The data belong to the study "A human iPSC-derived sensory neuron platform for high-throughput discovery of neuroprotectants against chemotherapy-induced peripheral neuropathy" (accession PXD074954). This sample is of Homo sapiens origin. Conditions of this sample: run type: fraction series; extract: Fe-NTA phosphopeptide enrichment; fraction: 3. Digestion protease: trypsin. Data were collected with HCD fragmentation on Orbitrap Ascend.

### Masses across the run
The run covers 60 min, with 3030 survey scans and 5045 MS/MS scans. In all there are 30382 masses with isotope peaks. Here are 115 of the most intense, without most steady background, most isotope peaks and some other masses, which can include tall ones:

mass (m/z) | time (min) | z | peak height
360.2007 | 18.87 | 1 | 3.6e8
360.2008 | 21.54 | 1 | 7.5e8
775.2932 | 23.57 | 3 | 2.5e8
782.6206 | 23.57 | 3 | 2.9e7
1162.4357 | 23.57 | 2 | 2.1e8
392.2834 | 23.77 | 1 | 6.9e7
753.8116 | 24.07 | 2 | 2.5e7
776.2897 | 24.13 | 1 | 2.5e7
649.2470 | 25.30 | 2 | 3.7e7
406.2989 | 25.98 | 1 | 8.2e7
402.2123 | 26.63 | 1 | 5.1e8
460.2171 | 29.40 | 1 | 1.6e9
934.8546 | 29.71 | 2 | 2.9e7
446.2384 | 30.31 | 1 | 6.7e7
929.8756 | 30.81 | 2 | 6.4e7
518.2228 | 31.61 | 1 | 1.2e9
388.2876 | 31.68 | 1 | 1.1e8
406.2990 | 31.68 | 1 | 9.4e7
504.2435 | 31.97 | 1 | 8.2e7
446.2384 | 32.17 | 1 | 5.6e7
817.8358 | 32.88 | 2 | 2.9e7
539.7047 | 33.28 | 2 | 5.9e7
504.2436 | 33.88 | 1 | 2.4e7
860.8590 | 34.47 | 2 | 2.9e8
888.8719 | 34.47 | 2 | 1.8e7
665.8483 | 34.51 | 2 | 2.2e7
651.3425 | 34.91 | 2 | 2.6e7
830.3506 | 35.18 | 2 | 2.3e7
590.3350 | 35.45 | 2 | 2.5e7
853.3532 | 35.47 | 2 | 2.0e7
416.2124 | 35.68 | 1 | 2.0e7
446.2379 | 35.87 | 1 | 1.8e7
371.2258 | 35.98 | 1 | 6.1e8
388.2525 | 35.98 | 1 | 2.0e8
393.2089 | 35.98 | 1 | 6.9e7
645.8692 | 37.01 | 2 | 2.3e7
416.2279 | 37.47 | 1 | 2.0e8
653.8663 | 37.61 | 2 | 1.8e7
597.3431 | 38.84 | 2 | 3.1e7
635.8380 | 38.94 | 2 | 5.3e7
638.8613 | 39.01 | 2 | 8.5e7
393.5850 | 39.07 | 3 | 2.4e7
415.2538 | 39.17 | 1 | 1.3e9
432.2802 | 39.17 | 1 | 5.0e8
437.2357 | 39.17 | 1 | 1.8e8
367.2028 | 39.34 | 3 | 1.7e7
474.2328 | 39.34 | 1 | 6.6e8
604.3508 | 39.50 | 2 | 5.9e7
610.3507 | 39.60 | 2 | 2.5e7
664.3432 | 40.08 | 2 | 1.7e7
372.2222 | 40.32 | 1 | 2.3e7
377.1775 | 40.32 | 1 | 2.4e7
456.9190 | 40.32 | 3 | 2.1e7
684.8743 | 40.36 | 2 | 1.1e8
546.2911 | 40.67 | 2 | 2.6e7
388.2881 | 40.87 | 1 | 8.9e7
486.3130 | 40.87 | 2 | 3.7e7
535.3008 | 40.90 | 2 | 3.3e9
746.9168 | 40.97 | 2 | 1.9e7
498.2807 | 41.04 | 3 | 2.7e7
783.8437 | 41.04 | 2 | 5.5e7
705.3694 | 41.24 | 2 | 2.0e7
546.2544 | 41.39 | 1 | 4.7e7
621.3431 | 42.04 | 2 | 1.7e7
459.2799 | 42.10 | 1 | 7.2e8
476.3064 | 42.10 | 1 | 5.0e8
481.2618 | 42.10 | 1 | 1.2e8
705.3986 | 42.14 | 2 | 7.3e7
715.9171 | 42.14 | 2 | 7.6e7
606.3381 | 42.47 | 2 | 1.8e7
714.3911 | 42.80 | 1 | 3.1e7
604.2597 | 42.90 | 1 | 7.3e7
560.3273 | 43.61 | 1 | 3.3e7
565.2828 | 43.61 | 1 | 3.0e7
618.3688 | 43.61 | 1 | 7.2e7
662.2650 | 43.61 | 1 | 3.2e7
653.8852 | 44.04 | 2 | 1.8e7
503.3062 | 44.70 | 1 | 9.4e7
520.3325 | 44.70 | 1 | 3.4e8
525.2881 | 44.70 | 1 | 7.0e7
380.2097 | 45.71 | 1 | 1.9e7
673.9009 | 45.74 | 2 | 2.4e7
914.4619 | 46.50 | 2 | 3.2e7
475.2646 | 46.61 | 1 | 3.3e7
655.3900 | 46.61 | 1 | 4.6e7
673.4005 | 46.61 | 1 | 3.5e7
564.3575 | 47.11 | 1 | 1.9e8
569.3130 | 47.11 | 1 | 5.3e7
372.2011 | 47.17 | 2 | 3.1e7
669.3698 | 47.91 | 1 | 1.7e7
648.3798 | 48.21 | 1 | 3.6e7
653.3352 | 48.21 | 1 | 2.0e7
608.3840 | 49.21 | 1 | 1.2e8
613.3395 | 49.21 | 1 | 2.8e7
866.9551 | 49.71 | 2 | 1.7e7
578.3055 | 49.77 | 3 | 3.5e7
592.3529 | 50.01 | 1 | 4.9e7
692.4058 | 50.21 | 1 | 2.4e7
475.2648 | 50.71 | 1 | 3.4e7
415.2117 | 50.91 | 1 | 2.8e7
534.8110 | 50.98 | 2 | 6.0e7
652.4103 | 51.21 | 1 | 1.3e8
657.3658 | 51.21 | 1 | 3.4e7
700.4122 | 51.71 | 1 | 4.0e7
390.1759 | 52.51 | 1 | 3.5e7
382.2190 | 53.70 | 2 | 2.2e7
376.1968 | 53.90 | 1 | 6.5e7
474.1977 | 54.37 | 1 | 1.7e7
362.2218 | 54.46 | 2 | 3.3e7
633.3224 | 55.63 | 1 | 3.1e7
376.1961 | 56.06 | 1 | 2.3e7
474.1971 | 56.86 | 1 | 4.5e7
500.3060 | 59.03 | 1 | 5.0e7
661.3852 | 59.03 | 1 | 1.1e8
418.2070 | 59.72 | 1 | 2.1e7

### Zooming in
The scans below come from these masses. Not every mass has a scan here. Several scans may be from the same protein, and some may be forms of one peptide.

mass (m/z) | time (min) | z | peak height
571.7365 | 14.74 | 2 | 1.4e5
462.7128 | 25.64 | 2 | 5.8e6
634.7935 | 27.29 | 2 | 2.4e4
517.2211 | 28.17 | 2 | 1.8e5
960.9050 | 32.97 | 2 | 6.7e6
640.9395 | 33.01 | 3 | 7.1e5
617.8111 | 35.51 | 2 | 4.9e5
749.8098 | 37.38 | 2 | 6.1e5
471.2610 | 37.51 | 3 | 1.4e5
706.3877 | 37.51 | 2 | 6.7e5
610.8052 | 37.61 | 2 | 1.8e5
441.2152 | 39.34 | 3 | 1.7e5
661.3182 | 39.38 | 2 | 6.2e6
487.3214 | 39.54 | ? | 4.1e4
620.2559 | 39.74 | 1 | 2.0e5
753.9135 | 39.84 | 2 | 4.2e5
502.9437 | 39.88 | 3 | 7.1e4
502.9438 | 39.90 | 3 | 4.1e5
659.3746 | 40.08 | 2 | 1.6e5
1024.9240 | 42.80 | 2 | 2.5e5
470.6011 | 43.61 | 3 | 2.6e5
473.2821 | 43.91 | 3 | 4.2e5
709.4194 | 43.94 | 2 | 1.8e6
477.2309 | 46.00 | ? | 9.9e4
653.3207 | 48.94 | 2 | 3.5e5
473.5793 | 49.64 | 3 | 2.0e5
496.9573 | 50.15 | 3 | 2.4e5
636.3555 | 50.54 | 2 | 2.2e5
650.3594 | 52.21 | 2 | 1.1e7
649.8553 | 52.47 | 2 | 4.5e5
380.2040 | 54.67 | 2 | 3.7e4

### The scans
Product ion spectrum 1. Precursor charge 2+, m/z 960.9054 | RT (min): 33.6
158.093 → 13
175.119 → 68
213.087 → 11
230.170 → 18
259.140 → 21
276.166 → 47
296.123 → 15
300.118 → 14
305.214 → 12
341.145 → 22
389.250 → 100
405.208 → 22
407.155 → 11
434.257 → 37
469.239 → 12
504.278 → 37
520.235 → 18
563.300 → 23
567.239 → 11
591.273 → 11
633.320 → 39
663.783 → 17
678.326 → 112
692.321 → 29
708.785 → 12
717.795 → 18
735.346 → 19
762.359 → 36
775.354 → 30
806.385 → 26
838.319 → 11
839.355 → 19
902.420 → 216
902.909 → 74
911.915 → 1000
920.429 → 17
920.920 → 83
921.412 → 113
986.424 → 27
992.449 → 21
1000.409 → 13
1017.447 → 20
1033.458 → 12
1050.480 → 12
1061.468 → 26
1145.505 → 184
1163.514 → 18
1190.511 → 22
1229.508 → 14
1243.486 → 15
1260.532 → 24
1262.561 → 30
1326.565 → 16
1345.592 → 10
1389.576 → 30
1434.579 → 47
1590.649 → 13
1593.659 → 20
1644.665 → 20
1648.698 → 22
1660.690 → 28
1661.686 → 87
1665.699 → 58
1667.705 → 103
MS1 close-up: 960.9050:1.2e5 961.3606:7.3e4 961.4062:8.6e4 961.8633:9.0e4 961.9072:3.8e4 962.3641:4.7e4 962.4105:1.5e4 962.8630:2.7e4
Proposed sequence: [TMTpro]-EEDGADAS[Phospho]EEDLTR
Chance of being right: 0.99
Lower-ranked matches: n/a
Ions assigned: y(1)-NH3 158.093, y(1) 175.119, y(2)-NH3 259.140, y(2) 276.166, whole tag 305.214, y(3) 389.250, b(1) 434.257, y(4) 504.278, b(2) 563.300, y(5) 633.320, b(3) 678.326, b(4) 735.346, y(6) 762.359, b(5) 806.385, y(8)-H3PO4 902.420, parent-H3PO4++ 911.915, b(6) 921.412, b(7) 992.449, y(9)-H3PO4 1017.447, b(8)-H3PO4 1061.468, y(11)-H3PO4 1145.505, b(9)-H3PO4 1190.511, y(11) 1243.486, y(12)-H3PO4 1260.532, y(13)-H3PO4 1389.576, b(11)-H3PO4 1434.579, b(13)-H3PO4 1648.698

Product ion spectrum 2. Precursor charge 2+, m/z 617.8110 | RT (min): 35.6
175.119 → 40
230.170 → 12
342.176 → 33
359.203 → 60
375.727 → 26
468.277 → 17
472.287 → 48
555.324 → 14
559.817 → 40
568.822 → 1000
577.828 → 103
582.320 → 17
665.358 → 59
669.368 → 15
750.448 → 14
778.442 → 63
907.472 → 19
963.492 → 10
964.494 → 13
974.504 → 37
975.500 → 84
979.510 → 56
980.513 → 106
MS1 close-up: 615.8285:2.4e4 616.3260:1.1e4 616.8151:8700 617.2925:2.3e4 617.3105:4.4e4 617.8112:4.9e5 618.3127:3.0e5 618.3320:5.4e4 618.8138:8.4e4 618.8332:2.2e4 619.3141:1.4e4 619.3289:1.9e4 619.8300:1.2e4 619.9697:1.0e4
Proposed sequence: [TMTpro]-YNT[Phospho]LPSR
Chance of being right: 0.99
Lower-ranked matches: n/a
Ions assigned: y(1) 175.119, y(3)-NH3 342.176, y(3) 359.203, b(1) 468.277, y(4) 472.287, y(5)-H3PO4 555.324, parent-H3PO4++ 568.822, b(2) 582.320, b(3)-H3PO4 665.358, y(6)-H3PO4 669.368, b(4)-H3PO4 778.442

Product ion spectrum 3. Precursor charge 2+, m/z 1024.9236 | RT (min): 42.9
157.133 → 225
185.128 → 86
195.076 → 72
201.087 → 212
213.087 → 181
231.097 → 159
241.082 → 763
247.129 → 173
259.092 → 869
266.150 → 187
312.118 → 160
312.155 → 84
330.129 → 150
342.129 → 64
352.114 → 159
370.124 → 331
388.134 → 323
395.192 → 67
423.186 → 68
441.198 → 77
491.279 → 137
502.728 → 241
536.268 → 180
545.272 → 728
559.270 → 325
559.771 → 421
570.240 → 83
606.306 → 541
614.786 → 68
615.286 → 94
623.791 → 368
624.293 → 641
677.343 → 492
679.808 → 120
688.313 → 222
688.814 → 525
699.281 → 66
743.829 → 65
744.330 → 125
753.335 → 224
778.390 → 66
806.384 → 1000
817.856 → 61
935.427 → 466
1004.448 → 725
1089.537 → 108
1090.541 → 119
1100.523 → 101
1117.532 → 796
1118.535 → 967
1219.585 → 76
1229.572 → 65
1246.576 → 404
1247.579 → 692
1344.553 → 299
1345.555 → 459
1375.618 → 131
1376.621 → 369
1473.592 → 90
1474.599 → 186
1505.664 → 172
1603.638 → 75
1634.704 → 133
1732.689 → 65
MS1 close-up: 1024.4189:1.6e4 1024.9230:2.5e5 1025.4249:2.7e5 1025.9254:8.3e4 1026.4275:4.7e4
Proposed sequence: [TMTpro]-GEDAEES[Phospho]LEEEEALD
Chance of being right: 0.99
Lower-ranked matches: n/a
Ions assigned: y(2) 247.129, internal-AEE-H2O 312.118, internal-AEE 330.129, internal-EEE-H2O 370.124, internal-EEE 388.134, b(2) 491.279, b(3) 606.306, b(4) 677.343, a(5) 778.390, b(5) 806.384, b(6) 935.427, b(7)-H3PO4 1004.448, b(8)-H3PO4 1117.532, b(8)-H3PO4 M+1 1118.535, b(9)-H3PO4 1246.576, b(9) 1344.553, y(12)-H3PO4 1345.555, b(10)-H3PO4 1375.618, b(10) 1473.592

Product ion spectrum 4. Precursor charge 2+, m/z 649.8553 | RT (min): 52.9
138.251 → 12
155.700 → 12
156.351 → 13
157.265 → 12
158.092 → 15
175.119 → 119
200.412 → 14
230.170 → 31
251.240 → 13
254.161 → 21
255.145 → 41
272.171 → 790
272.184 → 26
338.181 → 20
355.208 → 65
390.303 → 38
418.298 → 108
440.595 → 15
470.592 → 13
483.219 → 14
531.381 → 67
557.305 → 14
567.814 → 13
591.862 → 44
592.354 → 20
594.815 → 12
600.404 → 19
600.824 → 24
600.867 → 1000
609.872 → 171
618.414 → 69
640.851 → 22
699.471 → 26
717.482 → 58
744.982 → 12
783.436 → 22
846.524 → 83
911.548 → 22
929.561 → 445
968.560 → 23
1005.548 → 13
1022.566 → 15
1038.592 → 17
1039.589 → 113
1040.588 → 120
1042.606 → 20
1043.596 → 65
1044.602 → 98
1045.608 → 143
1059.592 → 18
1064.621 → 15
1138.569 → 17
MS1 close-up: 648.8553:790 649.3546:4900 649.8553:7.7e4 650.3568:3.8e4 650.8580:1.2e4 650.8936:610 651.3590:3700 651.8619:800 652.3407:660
Proposed sequence: [TMTpro]-LLSVET[Phospho]PR
Chance of being right: 0.95
Lower-ranked matches: n/a
Ions assigned: y(1)-NH3 158.092, y(1) 175.119, y(2)-H2O 254.161, y(2)-NH3 255.145, y(2) 272.171, y(3)-H3PO4 355.208, a(1) 390.303, b(1) 418.298, b(2) 531.381, b(3)-H2O 600.404, parent-H3PO4++ 600.867, b(3) 618.414, parent-H2O++ 640.851, b(4)-H2O 699.471, b(4) 717.482, y(7)-H3PO4 783.436, b(5) 846.524, b(6)-H3PO4 929.561

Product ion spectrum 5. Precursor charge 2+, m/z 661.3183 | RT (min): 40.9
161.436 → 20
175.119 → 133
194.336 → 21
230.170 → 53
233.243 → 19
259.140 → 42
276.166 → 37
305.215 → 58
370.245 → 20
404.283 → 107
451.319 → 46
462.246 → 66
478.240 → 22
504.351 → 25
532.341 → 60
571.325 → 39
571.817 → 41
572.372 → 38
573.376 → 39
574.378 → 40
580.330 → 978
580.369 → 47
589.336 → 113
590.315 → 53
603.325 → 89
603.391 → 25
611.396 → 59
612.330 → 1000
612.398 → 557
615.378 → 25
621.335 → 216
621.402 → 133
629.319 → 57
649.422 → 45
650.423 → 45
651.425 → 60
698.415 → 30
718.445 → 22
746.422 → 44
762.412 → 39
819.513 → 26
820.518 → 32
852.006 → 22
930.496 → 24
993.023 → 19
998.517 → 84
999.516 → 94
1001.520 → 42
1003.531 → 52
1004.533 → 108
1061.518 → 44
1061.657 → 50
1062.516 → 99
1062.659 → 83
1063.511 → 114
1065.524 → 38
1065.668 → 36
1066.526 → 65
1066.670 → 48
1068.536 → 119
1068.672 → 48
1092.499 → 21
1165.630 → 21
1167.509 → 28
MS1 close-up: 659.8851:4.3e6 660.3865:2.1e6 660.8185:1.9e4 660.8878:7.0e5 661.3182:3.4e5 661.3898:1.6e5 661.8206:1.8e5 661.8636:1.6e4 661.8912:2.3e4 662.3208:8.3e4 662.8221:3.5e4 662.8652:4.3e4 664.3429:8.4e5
Proposed sequence: [TMTpro]-VQM[Oxidation]T[Phospho]WTR
Chance of being right: 0.98
Lower-ranked matches: n/a
Ions assigned: y(1) 175.119, y(2)-NH3 259.140, y(2) 276.166, whole tag 305.215, b(1) 404.283, y(3) 462.246, a(2) 504.351, b(2) 532.341, parent-H3PO4++ 612.330, b(3)-CH4SO 615.378, parent-CH4SO++ 629.319, b(4)-H3PO4 762.412

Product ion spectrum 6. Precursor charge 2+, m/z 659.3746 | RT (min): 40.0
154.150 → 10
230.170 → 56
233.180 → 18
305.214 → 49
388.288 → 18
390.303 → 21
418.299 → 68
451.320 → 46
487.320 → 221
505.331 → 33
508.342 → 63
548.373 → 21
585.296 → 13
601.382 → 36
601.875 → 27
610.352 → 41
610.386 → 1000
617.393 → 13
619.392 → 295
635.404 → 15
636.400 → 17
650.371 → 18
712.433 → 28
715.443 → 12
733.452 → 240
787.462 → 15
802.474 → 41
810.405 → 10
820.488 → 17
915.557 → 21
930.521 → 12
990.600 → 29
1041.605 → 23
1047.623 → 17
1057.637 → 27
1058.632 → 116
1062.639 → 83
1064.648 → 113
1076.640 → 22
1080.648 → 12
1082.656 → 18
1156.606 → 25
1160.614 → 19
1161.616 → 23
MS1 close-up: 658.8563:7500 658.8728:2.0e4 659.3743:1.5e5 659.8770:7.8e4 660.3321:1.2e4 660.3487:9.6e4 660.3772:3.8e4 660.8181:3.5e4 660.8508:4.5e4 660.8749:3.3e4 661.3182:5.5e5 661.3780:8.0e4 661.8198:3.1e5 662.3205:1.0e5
Proposed sequence: [TMTpro]-IS[Phospho]PAGGK[TMTpro]
Chance of being right: 0.60
Lower-ranked matches: something else (0.40)
Ions assigned: whole tag 305.214, a(1) 390.303, b(1) 418.299, y(1) 451.320, b(2)-H3PO4 487.320, y(2) 508.342, b(2) 585.296, parent-H3PO4++ 610.386, y(4) 636.400, parent-H2O++ 650.371, b(5)-H3PO4 712.433, y(5) 733.452, y(6)-H3PO4 802.474, b(5) 810.405

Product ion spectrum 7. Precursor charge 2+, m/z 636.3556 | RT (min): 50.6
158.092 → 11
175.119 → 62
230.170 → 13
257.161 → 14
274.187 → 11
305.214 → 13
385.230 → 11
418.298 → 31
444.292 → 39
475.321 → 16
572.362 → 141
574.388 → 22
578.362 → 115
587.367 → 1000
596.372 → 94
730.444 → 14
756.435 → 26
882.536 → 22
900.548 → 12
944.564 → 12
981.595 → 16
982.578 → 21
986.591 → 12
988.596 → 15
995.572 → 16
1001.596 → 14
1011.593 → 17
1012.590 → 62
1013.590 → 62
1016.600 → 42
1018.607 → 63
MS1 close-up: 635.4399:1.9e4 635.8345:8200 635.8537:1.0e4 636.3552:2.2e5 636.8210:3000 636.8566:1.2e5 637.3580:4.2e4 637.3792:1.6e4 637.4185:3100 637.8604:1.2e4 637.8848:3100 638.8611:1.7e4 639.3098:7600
Proposed sequence: [TMTpro]-LGVS[Phospho]SGLVR
Chance of being right: 0.80
Lower-ranked matches: [TMTpro]-LGVSS[Phospho]GLVR (0.10)
Ions assigned, assuming the first: y(1)-NH3 158.092, y(1) 175.119, y(2)-NH3 257.161, y(2) 274.187, whole tag 305.214, b(1) 418.298, y(4) 444.292, b(2) 475.321, b(3) 574.388, parent-H3PO4++ 587.367, b(5)-H3PO4 730.444, y(8)-H3PO4 756.435, b(7)-H3PO4 900.548

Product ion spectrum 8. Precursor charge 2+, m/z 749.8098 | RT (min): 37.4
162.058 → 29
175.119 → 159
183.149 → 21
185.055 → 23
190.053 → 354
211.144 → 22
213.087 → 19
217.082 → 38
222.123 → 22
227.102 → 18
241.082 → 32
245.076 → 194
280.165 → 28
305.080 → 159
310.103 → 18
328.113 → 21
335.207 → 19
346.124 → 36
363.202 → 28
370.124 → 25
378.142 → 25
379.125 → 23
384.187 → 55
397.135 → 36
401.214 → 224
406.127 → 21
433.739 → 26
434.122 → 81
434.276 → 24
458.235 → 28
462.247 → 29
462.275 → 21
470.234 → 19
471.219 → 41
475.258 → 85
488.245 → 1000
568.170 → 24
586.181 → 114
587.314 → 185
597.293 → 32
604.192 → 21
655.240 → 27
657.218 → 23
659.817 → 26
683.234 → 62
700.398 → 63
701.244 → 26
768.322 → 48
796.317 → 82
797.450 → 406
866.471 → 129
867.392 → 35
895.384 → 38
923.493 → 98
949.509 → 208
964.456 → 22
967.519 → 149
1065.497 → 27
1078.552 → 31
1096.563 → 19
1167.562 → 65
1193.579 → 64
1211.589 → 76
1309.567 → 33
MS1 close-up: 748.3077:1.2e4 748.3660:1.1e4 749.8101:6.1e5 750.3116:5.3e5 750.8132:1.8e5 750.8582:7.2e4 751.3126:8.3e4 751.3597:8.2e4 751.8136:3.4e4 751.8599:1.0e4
Proposed sequence: [Acetyl]-M[Oxidation]DETS[Phospho]PLVSPER
Chance of being right: 0.99
Lower-ranked matches: n/a
Ions assigned: a(1) 162.058, y(1) 175.119, internal-PL-CO 183.149, b(1) 190.053, internal-PL 211.144, internal-DE-CO 217.082, internal-PE 227.102, b(2)-CH4SO 241.082, internal-DE 245.076, b(2) 305.080, internal-DET-H2O 328.113, internal-DET 346.124, b(3)-CH4SO 370.124, internal-S[Phospho]PL 378.142, y(3)-NH3 384.187, y(3) 401.214, a(3) 406.127, y(8)-H3PO4++ 433.739, b(3) 434.122, y(4)-H2O 470.234, y(4)-NH3 471.219, y(4) 488.245, y(5) 587.314, b(5)-H3PO4 604.192, y(6) 700.398, b(6)-H3PO4 701.244, y(7) 797.450, y(8)-H3PO4 866.471, y(8) 964.456, y(9)-H3PO4 967.519, y(9) 1065.497, y(10)-H3PO4 1096.563, y(11)-H3PO4 1211.589, y(11) 1309.567

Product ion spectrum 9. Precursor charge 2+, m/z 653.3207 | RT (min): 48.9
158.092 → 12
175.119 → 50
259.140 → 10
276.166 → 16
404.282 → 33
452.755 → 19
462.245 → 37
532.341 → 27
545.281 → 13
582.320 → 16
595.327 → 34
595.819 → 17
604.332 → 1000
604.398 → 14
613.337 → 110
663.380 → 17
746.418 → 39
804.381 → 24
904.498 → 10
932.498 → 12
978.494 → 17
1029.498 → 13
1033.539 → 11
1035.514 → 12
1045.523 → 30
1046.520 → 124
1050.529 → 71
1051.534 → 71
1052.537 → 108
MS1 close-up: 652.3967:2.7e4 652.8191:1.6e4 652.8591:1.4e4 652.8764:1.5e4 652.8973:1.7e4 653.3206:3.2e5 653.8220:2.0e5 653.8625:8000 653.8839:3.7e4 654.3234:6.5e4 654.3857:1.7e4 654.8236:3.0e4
Relative to scan 5, the neutral mass is about 16.00 Da lighter. The peaks in common include scan 5's b(1), b(2), y(1), y(2) and y(3).
Proposed sequence: [TMTpro]-VQMT[Phospho]WTR
Chance of being right: 0.95
Lower-ranked matches: n/a
Ions assigned: y(1)-NH3 158.092, y(1) 175.119, y(2)-NH3 259.140, y(2) 276.166, b(1) 404.282, y(3) 462.245, b(2) 532.341, y(4)-H3PO4 545.281, parent-H3PO4++ 604.332, b(3) 663.380, b(4)-H3PO4 746.418, y(6)-H3PO4 804.381, b(5)-H3PO4 932.498, b(6)-H3PO4 1033.539

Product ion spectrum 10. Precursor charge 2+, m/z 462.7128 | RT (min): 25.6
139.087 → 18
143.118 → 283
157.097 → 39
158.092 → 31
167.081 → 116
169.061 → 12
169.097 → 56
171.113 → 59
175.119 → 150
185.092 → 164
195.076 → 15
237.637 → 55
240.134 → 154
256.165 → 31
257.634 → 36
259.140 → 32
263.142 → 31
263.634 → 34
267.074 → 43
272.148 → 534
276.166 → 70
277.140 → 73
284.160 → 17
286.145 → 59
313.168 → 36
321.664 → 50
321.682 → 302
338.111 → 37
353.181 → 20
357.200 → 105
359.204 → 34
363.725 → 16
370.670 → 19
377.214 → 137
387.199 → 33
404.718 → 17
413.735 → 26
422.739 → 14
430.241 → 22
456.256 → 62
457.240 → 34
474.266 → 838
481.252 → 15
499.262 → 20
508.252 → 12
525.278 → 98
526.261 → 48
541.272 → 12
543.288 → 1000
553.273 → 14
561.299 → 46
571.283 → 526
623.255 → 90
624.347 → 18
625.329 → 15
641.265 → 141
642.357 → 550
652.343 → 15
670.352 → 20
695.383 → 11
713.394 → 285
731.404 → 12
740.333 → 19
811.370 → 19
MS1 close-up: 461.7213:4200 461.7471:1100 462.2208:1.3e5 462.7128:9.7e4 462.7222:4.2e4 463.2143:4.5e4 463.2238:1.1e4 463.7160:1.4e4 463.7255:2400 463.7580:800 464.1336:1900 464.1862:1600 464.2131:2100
Proposed sequence: [Acetyl]-AAVS[Phospho]PTTR
Chance of being right: 0.99
Lower-ranked matches: n/a
Ions assigned: internal-AV-CO 143.118, a(2) 157.097, y(1)-NH3 158.092, b(2)-H2O 167.081, internal-AV 171.113, y(1) 175.119, b(2) 185.092, y(4)++ 237.637, a(3) 256.165, y(2)-NH3 259.140, internal-VS[Phospho] 267.074, y(5)-H3PO4++ 272.148, y(2) 276.166, b(3) 284.160, y(6)-H3PO4++ 321.682, internal-AVS[Phospho] 338.111, b(4)-H3PO4 353.181, y(7)-H3PO4++ 357.200, y(3)-H2O 359.204, y(6)++ 370.670, y(3) 377.214, y(4)-H2O 456.256, y(4)-NH3 457.240, y(4) 474.266, y(5)-H3PO4 543.288, y(5)-H2O 623.255, y(5) 641.265, y(6)-H3PO4 642.357, y(7)-H3PO4 713.394, y(6) 740.333, y(7) 811.370

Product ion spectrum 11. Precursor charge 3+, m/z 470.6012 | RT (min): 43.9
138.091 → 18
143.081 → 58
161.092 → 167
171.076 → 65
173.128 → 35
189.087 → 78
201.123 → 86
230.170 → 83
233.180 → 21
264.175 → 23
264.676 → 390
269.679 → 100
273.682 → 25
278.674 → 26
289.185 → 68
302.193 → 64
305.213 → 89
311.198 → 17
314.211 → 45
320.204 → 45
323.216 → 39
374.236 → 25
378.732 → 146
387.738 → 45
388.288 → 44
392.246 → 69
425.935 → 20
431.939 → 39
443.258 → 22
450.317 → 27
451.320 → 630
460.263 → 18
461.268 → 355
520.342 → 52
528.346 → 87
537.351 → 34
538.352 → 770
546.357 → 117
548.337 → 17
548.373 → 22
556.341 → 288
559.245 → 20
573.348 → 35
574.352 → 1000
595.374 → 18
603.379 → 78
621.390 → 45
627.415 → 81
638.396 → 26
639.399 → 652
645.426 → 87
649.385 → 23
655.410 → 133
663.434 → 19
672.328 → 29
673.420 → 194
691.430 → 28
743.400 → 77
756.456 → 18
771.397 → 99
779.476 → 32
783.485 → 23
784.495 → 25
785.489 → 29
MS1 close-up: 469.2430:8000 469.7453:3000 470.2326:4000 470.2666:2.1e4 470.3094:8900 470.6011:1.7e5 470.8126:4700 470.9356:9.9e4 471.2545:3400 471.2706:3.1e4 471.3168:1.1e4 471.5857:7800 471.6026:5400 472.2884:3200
Proposed sequence: [TMTpro]-SS[Phospho]LVTSK[TMTpro]
Chance of being right: 0.98
Lower-ranked matches: n/a
Ions assigned: internal-TS-CO 161.092, internal-TS-H2O 171.076, internal-VT-CO 173.128, internal-TS 189.087, internal-VT 201.123, y(2)++ 269.679, whole tag 305.213, y(3)-H2O++ 311.198, y(3)++ 320.204, b(1) 392.246, y(1) 451.320, b(2)-H3PO4 461.268, y(2)-H2O 520.342, y(2) 538.352, b(2) 559.245, b(3)-H3PO4 574.352, y(3)-H2O 621.390, y(3) 639.399, b(3) 672.328, b(4)-H3PO4 673.420, a(4) 743.400, b(4) 771.397

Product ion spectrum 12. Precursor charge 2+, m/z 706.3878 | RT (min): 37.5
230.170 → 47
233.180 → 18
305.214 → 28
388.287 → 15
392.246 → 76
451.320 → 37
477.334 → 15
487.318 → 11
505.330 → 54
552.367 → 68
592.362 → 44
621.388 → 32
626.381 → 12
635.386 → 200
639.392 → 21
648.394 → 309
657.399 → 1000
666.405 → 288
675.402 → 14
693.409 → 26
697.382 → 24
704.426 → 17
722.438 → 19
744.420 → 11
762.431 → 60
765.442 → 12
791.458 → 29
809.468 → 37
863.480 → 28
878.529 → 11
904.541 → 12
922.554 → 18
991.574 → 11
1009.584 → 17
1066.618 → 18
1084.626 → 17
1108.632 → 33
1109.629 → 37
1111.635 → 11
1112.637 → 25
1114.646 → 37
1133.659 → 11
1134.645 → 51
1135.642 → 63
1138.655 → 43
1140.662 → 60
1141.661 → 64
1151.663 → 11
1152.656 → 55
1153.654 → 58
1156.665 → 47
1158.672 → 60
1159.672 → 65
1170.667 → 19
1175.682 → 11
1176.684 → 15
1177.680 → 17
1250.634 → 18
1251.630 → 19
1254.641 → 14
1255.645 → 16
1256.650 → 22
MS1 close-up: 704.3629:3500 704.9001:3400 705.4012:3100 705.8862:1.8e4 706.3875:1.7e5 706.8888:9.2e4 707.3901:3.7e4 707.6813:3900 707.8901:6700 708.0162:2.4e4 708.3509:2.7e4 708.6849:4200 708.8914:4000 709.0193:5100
Proposed sequence: [TMTpro]-SISTS[Phospho]TK[TMTpro]
Chance of being right: 0.85
Lower-ranked matches: [TMTpro]-SIST[Phospho]STK[TMTpro] (0.10)
Ions assigned, assuming the first: whole tag 305.214, b(1) 392.246, y(1) 451.320, a(2) 477.334, b(2)-H2O 487.318, b(2) 505.330, y(2) 552.367, b(3) 592.362, y(3)-H3PO4 621.388, parent-H3PO4++ 657.399, b(4)-H2O 675.402, b(4) 693.409, parent-H2O++ 697.382, y(4)-H3PO4 722.438, b(5)-H3PO4 762.431, y(5)-H3PO4 809.468, b(6)-H3PO4 863.480, y(6)-H3PO4 922.554

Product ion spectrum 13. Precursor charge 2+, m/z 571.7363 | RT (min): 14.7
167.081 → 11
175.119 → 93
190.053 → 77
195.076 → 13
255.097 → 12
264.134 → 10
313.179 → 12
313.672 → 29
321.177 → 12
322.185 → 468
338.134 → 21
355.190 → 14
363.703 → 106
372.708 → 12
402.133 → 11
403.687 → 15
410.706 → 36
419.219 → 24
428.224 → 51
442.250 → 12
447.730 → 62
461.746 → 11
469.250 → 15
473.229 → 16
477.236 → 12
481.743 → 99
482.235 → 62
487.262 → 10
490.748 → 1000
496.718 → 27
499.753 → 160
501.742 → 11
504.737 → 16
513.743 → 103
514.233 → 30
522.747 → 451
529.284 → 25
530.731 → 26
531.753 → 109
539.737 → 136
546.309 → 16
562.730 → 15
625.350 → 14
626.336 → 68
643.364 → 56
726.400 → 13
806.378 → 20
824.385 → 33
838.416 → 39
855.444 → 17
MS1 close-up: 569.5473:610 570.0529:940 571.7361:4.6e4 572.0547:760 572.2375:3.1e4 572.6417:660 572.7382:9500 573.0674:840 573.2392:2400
Proposed sequence: [Acetyl]-M[Oxidation]ET[Phospho]PSQRR
Chance of being right: 0.99
Lower-ranked matches: n/a
Ions assigned: y(1) 175.119, b(1) 190.053, b(2)-CH4SO 255.097, y(5)-H2O++ 313.179, y(5)-NH3++ 313.672, y(5)++ 322.185, y(6)-H3PO4++ 363.703, b(3)-H3PO4 402.133, y(6)-H2O++ 403.687, y(7)-H3PO4++ 428.224, y(3)-NH3 442.250, internal-PSQR 469.250, parent-H3PO4++ 522.747, y(4)-NH3 529.284, parent-CH4SO++ 539.737, y(4) 546.309, parent-H2O++ 562.730, y(5)-H2O 625.350, y(5)-NH3 626.336, y(5) 643.364, y(6)-H3PO4 726.400, y(7)-H3PO4 855.444

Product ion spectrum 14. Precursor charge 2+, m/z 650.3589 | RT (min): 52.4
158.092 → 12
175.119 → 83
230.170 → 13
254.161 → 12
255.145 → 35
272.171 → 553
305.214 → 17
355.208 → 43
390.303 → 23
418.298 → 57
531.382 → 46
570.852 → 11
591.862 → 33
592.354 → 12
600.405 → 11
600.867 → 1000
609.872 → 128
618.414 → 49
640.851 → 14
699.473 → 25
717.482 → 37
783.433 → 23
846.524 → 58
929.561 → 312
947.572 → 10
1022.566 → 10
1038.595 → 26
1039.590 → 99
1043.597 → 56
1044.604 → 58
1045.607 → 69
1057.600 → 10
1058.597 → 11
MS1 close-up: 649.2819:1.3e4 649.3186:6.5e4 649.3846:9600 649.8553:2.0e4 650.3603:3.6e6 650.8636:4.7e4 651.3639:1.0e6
Proposed sequence: [TMTpro]-LLSVET[Phospho]PR picked at isotope +1
Chance of being right: 0.99
Lower-ranked matches: n/a
Ions assigned: y(1)-NH3 158.092, y(1) 175.119, y(2)-H2O 254.161, y(2)-NH3 255.145, y(2) 272.171, whole tag 305.214, y(3)-H3PO4 355.208, a(1) 390.303, b(1) 418.298, b(2) 531.382, b(3)-H2O 600.405, parent-H3PO4++ 600.867, b(3) 618.414, parent-H2O++ 640.851, b(4)-H2O 699.473, b(4) 717.482, y(7)-H3PO4 783.433, b(5) 846.524, b(6)-H3PO4 929.561

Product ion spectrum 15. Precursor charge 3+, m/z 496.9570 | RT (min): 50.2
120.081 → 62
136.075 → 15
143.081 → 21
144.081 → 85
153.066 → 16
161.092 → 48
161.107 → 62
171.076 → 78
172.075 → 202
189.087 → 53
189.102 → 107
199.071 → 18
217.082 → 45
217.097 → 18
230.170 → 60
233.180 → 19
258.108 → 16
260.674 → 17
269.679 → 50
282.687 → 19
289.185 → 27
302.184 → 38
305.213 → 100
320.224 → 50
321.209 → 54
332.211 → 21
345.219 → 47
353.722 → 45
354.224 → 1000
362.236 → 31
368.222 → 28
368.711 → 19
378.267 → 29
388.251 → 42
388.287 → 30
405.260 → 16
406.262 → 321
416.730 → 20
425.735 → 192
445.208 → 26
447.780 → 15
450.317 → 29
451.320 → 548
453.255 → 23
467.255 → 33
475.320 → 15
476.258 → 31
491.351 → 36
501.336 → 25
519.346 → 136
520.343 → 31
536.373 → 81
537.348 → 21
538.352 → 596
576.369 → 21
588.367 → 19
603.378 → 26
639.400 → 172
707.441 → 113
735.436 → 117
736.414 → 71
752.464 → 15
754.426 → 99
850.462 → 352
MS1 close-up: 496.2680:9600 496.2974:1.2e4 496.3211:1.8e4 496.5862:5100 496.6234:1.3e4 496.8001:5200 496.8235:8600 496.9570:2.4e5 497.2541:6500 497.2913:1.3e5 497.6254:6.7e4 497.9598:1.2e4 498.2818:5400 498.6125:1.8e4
Proposed sequence: [TMTpro]-TLS[Dehydrated]FDTSK[TMTpro]
Chance of being right: 0.90
Lower-ranked matches: n/a
Ions assigned: imm(F) 120.081, internal-TS-CO 161.092, internal-TS-H2O 171.076, internal-TS 189.087, internal-S[Dehydrated]F-CO 189.102, internal-DT-H2O 199.071, internal-DT 217.082, internal-S[Dehydrated]F 217.097, y(2)-H2O++ 260.674, y(2)++ 269.679, whole tag 305.213, y(4)-H2O++ 368.711, a(1) 378.267, b(1) 406.262, internal-LS[Dehydrated]FD 445.208, y(1) 451.320, a(2) 491.351, b(2)-H2O 501.336, b(2) 519.346, y(2)-H2O 520.343, y(2) 538.352, b(3) 588.367, y(3) 639.400, a(4) 707.441, b(4) 735.436, y(4)-H2O 736.414, y(4) 754.426, b(5) 850.462

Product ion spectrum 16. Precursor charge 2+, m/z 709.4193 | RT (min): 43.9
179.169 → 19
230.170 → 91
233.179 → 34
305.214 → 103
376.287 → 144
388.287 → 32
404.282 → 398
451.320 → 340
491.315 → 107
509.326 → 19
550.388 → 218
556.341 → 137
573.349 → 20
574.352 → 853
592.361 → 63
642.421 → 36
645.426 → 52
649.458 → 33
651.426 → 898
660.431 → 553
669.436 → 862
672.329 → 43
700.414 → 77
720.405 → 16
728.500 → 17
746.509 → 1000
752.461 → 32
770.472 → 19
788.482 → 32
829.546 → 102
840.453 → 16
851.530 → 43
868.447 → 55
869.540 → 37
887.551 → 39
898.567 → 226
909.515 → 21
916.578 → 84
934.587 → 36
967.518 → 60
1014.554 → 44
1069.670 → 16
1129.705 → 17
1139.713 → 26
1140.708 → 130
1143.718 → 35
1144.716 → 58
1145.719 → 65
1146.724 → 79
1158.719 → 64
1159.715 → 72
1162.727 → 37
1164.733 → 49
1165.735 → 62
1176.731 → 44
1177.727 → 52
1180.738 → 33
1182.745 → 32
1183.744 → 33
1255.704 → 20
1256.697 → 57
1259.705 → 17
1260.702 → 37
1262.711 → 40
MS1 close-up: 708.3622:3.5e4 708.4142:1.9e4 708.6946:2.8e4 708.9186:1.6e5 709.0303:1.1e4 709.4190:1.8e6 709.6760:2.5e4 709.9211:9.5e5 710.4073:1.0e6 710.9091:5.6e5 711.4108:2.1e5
Proposed sequence: [TMTpro]-VST[Phospho]PVVK[TMTpro]
Chance of being right: 0.98
Lower-ranked matches: n/a
Ions assigned: whole tag 305.214, a(1) 376.287, b(1) 404.282, y(1) 451.320, b(2) 491.315, y(2) 550.388, b(3)-H3PO4 574.352, y(3) 649.458, parent-H3PO4++ 660.431, b(3) 672.329, parent-H2O++ 700.414, y(4)-H2O 728.500, y(4) 746.509, b(5)-H3PO4 770.472, y(5)-H3PO4 829.546, a(5) 840.453, b(5) 868.447, b(6)-H3PO4 869.540, y(5)-H2O 909.515, y(6)-H3PO4 916.578, b(6) 967.518, y(6) 1014.554

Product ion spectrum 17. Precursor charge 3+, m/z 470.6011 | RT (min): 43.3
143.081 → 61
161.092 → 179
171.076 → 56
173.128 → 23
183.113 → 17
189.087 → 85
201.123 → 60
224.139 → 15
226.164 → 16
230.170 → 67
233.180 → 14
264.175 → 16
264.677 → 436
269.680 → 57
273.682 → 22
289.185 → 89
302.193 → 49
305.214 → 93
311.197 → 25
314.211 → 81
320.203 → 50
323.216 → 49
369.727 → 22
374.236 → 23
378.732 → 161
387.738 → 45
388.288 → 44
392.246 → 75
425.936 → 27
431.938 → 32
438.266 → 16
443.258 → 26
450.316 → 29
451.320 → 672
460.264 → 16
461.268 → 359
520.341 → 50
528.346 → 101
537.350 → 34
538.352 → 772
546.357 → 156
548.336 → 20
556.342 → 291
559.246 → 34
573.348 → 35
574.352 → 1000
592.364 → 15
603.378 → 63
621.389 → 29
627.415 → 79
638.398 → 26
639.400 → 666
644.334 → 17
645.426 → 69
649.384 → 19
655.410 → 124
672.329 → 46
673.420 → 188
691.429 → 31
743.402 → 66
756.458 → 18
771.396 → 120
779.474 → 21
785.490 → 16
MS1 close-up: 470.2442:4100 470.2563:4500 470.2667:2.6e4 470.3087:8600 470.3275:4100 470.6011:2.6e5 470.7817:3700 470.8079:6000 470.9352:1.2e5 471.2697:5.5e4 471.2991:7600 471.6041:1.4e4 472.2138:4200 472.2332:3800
Same precursor as scan 11. Shared peaks include that scan's b(2), b(3), b(4), y(1), y(2), y(2)++, y(3) and y(3)++.
Proposed sequence: [TMTpro]-SS[Phospho]LVTSK[TMTpro]
Chance of being right: 0.98
Lower-ranked matches: n/a
Ions assigned: internal-TS-CO 161.092, internal-TS-H2O 171.076, internal-VT-CO 173.128, internal-VT-H2O 183.113, internal-TS 189.087, internal-VT 201.123, y(1)++ 226.164, y(2)++ 269.680, whole tag 305.214, y(3)-H2O++ 311.197, y(3)++ 320.203, b(1) 392.246, y(1) 451.320, b(2)-H3PO4 461.268, y(2)-H2O 520.341, y(2) 538.352, b(2) 559.246, b(3)-H3PO4 574.352, y(3)-H2O 621.389, y(3) 639.400, a(3) 644.334, b(3) 672.329, b(4)-H3PO4 673.420, a(4) 743.402, b(4) 771.396

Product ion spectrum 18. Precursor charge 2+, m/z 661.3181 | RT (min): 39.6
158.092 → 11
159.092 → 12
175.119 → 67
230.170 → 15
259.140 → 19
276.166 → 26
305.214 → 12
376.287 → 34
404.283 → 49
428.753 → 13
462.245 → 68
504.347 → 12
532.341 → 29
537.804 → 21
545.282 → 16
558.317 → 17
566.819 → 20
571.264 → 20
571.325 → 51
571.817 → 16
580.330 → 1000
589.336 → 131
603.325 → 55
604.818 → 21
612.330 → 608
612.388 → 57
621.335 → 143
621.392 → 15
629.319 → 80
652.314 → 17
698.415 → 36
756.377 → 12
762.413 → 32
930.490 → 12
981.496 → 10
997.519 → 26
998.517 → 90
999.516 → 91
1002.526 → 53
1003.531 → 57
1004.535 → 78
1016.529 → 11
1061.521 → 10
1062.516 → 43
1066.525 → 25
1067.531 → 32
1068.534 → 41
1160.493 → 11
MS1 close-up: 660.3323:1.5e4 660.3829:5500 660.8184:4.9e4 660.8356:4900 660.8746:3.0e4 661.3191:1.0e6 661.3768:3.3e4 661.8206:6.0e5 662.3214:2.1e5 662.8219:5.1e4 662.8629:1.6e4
The same precursor as scan 5. Shared peaks include that scan's b(1), b(2), y(1), y(2) and y(3).
Proposed sequence: [TMTpro]-VQM[Oxidation]T[Phospho]WTR
Chance of being right: 0.99
Lower-ranked matches: n/a
Ions assigned: y(1)-NH3 158.092, imm(W) 159.092, y(1) 175.119, y(2)-NH3 259.140, y(2) 276.166, whole tag 305.214, a(1) 376.287, b(1) 404.283, y(3) 462.245, a(2) 504.347, b(2) 532.341, y(4)-H3PO4 545.282, parent-H3PO4++ 612.330, parent-CH4SO++ 629.319, parent-H2O++ 652.314, b(4)-H3PO4 762.413

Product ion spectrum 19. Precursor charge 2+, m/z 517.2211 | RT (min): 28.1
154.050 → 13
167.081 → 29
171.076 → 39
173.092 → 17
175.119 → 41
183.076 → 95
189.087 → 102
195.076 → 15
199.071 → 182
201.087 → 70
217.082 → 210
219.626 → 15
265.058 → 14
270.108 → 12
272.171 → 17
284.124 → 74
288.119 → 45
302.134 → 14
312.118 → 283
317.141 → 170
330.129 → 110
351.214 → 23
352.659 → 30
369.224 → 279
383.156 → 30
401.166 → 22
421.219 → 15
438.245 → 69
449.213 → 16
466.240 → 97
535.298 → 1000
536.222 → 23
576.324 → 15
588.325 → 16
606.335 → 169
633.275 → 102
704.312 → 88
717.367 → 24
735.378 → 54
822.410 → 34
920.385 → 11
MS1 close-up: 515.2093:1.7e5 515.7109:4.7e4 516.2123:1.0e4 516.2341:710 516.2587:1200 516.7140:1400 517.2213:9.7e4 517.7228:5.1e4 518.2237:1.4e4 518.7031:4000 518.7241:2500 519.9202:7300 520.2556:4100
Proposed sequence: [Acetyl]-ASEAPS[Phospho]PPR
Chance of being right: 0.99
Lower-ranked matches: n/a
Ions assigned: a(2) 173.092, y(1) 175.119, b(2)-H2O 183.076, internal-SE-CO 189.087, internal-SE-H2O 199.071, b(2) 201.087, internal-SE 217.082, y(4)-H3PO4++ 219.626, internal-PS[Phospho] 265.058, internal-SEA-H2O 270.108, y(2) 272.171, internal-SEA 288.119, a(3) 302.134, b(3)-H2O 312.118, y(5)++ 317.141, b(3) 330.129, y(3)-H2O 351.214, y(6)++ 352.659, y(3) 369.224, b(4)-H2O 383.156, b(4) 401.166, y(4)-H3PO4 438.245, y(5)-H3PO4 535.298, y(4) 536.222, y(6)-H3PO4 606.335, y(5) 633.275, y(6) 704.312, y(7)-H3PO4 735.378, y(8)-H3PO4 822.410, y(8) 920.385

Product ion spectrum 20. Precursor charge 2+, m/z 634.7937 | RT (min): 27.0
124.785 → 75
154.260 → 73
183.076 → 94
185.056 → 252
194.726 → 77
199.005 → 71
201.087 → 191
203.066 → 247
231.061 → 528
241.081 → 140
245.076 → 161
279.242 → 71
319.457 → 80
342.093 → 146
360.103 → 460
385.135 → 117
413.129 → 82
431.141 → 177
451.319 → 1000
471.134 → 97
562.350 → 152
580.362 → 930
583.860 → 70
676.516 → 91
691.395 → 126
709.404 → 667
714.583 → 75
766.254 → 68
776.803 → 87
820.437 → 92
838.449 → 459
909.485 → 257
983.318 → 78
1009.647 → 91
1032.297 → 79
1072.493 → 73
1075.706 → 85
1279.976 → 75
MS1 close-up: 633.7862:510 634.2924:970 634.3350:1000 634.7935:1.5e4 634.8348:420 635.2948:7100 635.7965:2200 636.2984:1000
Proposed sequence: not identified

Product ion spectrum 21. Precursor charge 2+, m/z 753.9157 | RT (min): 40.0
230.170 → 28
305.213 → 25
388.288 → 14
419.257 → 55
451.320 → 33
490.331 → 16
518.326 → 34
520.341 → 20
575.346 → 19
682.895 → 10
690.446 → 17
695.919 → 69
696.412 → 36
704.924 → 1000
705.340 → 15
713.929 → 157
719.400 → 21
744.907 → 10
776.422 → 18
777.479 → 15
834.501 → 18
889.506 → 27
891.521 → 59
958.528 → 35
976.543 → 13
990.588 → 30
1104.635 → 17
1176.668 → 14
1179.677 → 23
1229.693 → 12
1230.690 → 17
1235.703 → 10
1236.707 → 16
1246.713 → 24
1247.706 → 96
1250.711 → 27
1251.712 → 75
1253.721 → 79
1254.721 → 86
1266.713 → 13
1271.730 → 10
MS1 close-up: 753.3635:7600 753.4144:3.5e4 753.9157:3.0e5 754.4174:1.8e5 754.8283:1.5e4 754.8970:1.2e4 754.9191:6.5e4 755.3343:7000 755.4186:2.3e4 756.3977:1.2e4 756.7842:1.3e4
Proposed sequence: [TMTpro]-NVGGSGLS[Phospho]K[TMTpro]
Chance of being right: 0.95
Lower-ranked matches: n/a
Ions assigned: whole tag 305.213, b(1) 419.257, y(1) 451.320, a(2) 490.331, b(2) 518.326, y(2)-H3PO4 520.341, b(3) 575.346, y(4)-H3PO4 690.446, parent-H3PO4++ 704.924, b(5) 719.400, parent-H2O++ 744.907, b(6) 776.422, y(5)-H3PO4 777.479, y(6)-H3PO4 834.501, b(7) 889.506, y(7)-H3PO4 891.521, b(8)-H3PO4 958.528, y(8)-H3PO4 990.588

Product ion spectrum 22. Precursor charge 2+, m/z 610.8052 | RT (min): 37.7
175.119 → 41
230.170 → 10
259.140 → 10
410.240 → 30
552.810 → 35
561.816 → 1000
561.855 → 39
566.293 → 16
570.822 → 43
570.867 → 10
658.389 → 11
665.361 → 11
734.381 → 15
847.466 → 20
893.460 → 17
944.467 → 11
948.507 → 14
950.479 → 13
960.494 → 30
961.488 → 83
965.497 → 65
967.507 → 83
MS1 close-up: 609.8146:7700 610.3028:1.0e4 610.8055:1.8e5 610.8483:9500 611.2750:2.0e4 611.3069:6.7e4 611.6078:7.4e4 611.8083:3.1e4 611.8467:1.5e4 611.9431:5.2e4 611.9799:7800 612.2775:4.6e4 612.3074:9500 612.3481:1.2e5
Proposed sequence: [TMTpro]-C[Carbamidomethyl]TVS[Phospho]LTR
Chance of being right: 0.95
Lower-ranked matches: n/a
Ions assigned: y(1) 175.119, y(2)-NH3 259.140, parent-H3PO4++ 561.816, b(2) 566.293, y(6)-H3PO4 658.389, b(3) 665.361, b(4)-H3PO4 734.381, b(5)-H3PO4 847.466, b(6)-H3PO4 948.507

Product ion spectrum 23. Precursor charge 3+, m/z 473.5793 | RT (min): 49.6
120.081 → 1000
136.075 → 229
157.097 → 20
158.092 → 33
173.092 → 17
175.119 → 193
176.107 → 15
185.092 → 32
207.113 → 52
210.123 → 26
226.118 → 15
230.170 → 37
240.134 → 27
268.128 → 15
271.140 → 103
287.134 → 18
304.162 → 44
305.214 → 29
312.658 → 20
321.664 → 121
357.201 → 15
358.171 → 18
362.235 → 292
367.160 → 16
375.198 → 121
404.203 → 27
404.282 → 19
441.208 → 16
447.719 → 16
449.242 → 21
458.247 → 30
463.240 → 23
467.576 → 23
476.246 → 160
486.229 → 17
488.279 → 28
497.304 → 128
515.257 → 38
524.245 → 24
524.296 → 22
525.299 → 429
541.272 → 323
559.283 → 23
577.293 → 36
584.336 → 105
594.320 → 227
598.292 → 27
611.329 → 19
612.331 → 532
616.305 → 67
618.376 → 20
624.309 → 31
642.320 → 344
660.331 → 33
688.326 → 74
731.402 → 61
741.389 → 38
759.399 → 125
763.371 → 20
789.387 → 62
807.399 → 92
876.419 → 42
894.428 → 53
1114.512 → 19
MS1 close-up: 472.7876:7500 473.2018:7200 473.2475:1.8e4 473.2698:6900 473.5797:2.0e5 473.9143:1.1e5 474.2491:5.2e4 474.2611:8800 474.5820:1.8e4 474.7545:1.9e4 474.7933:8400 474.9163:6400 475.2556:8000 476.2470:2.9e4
Proposed sequence: [TMTpro]-GYSFT[Dehydrated]TTAER
Chance of being right: 0.60
Lower-ranked matches: [TMTpro]-GYSFTT[Dehydrated]TAER (0.25); something else (0.15)
Ions assigned, assuming the first: imm(F) 120.081, imm(Y) 136.075, internal-T[Dehydrated]T-CO 157.097, y(1)-NH3 158.092, internal-TA 173.092, y(1) 175.119, internal-T[Dehydrated]T 185.092, y(2)-NH3 287.134, y(2) 304.162, whole tag 305.214, y(6)-H2O++ 321.664, y(3)-NH3 358.171, b(1) 362.235, y(3) 375.198, y(7)++ 404.203, y(8)++ 447.719, parent-H2O+++ 467.576, y(4) 476.246, a(2) 497.304, b(2) 525.299, y(5)-H2O 559.283, y(5) 577.293, a(3) 584.336, b(3)-H2O 594.320, b(3) 612.331, y(6)-H2O 642.320, y(6) 660.331, a(4) 731.402, b(4)-H2O 741.389, b(4) 759.399, y(7)-H2O 789.387, y(7) 807.399, y(8)-H2O 876.419, y(8) 894.428

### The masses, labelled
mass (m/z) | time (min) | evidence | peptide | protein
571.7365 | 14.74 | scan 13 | [Acetyl]-M[Oxidation]ET[Phospho]PSQRR | LMNA
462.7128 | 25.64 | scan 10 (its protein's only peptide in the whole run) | [Acetyl]-AAVS[Phospho]PTTR | ZNF2 (rests on one peptide)
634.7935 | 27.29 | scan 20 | unknown | -
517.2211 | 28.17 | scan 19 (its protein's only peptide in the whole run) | [Acetyl]-ASEAPS[Phospho]PPR | AGGF1 (rests on one peptide)
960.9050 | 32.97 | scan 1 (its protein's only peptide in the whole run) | [TMTpro]-EEDGADAS[Phospho]EEDLTR | ERICH1 (rests on one peptide)
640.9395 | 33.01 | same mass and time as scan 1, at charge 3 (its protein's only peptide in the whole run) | [TMTpro]-EEDGADAS[Phospho]EEDLTR | ERICH1 (rests on one peptide)
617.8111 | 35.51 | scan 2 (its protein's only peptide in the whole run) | [TMTpro]-YNT[Phospho]LPSR | FMNL2 (rests on one peptide)
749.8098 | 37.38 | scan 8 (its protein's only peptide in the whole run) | [Acetyl]-M[Oxidation]DETS[Phospho]PLVSPER | PI4K2A (rests on one peptide)
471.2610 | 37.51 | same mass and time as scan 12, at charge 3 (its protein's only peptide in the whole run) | [TMTpro]-SISTS[Phospho]TK[TMTpro] (site uncertain) | DNAJB6 (rests on one peptide)
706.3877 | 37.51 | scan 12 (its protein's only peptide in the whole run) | [TMTpro]-SISTS[Phospho]TK[TMTpro] (site uncertain) | DNAJB6 (rests on one peptide)
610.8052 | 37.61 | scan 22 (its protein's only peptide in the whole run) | [TMTpro]-C[Carbamidomethyl]TVS[Phospho]LTR | SPATS2L (rests on one peptide)
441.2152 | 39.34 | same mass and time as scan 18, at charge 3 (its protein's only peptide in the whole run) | [TMTpro]-VQM[Oxidation]T[Phospho]WTR | SLC12A7 (rests on one peptide)
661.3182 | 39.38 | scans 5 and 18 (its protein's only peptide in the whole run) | [TMTpro]-VQM[Oxidation]T[Phospho]WTR | SLC12A7 (rests on one peptide)
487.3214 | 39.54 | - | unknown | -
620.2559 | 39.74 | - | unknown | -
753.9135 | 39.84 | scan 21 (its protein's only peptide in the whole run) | [TMTpro]-NVGGSGLS[Phospho]K[TMTpro] | PURG (rests on one peptide)
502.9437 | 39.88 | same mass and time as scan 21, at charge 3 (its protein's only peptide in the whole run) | [TMTpro]-NVGGSGLS[Phospho]K[TMTpro] | PURG (rests on one peptide)
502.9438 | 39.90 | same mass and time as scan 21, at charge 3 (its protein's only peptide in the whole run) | [TMTpro]-NVGGSGLS[Phospho]K[TMTpro] | PURG (rests on one peptide)
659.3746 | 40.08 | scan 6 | [TMTpro]-IS[Phospho]PAGGK[TMTpro] (uncertain) | -
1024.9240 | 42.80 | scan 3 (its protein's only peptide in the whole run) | [TMTpro]-GEDAEES[Phospho]LEEEEALD | HS1BP3 (rests on one peptide)
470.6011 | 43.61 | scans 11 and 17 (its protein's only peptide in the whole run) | [TMTpro]-SS[Phospho]LVTSK[TMTpro] | ENSA (rests on one peptide)
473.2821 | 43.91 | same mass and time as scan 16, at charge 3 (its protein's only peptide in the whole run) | [TMTpro]-VST[Phospho]PVVK[TMTpro] | WAC (rests on one peptide)
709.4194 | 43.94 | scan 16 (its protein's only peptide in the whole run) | [TMTpro]-VST[Phospho]PVVK[TMTpro] | WAC (rests on one peptide)
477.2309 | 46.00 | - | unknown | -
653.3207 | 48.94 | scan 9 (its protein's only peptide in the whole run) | [TMTpro]-VQMT[Phospho]WTR | SLC12A7 (rests on one peptide)
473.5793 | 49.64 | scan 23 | [TMTpro]-GYSFT[Dehydrated]TTAER (site uncertain) | ACTG1 (or a close relative)
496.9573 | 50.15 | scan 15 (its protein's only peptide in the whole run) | [TMTpro]-TLS[Dehydrated]FDTSK[TMTpro] | RAB11FIP2 (rests on one peptide)
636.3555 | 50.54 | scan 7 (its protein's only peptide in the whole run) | [TMTpro]-LGVS[Phospho]SGLVR (site uncertain) | CELSR1 (rests on one peptide)
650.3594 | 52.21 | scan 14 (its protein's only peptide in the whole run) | [TMTpro]-LLSVET[Phospho]PR picked at isotope +1 | DAPK1 (rests on one peptide)
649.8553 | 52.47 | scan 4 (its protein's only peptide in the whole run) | [TMTpro]-LLSVET[Phospho]PR | DAPK1 (rests on one peptide)
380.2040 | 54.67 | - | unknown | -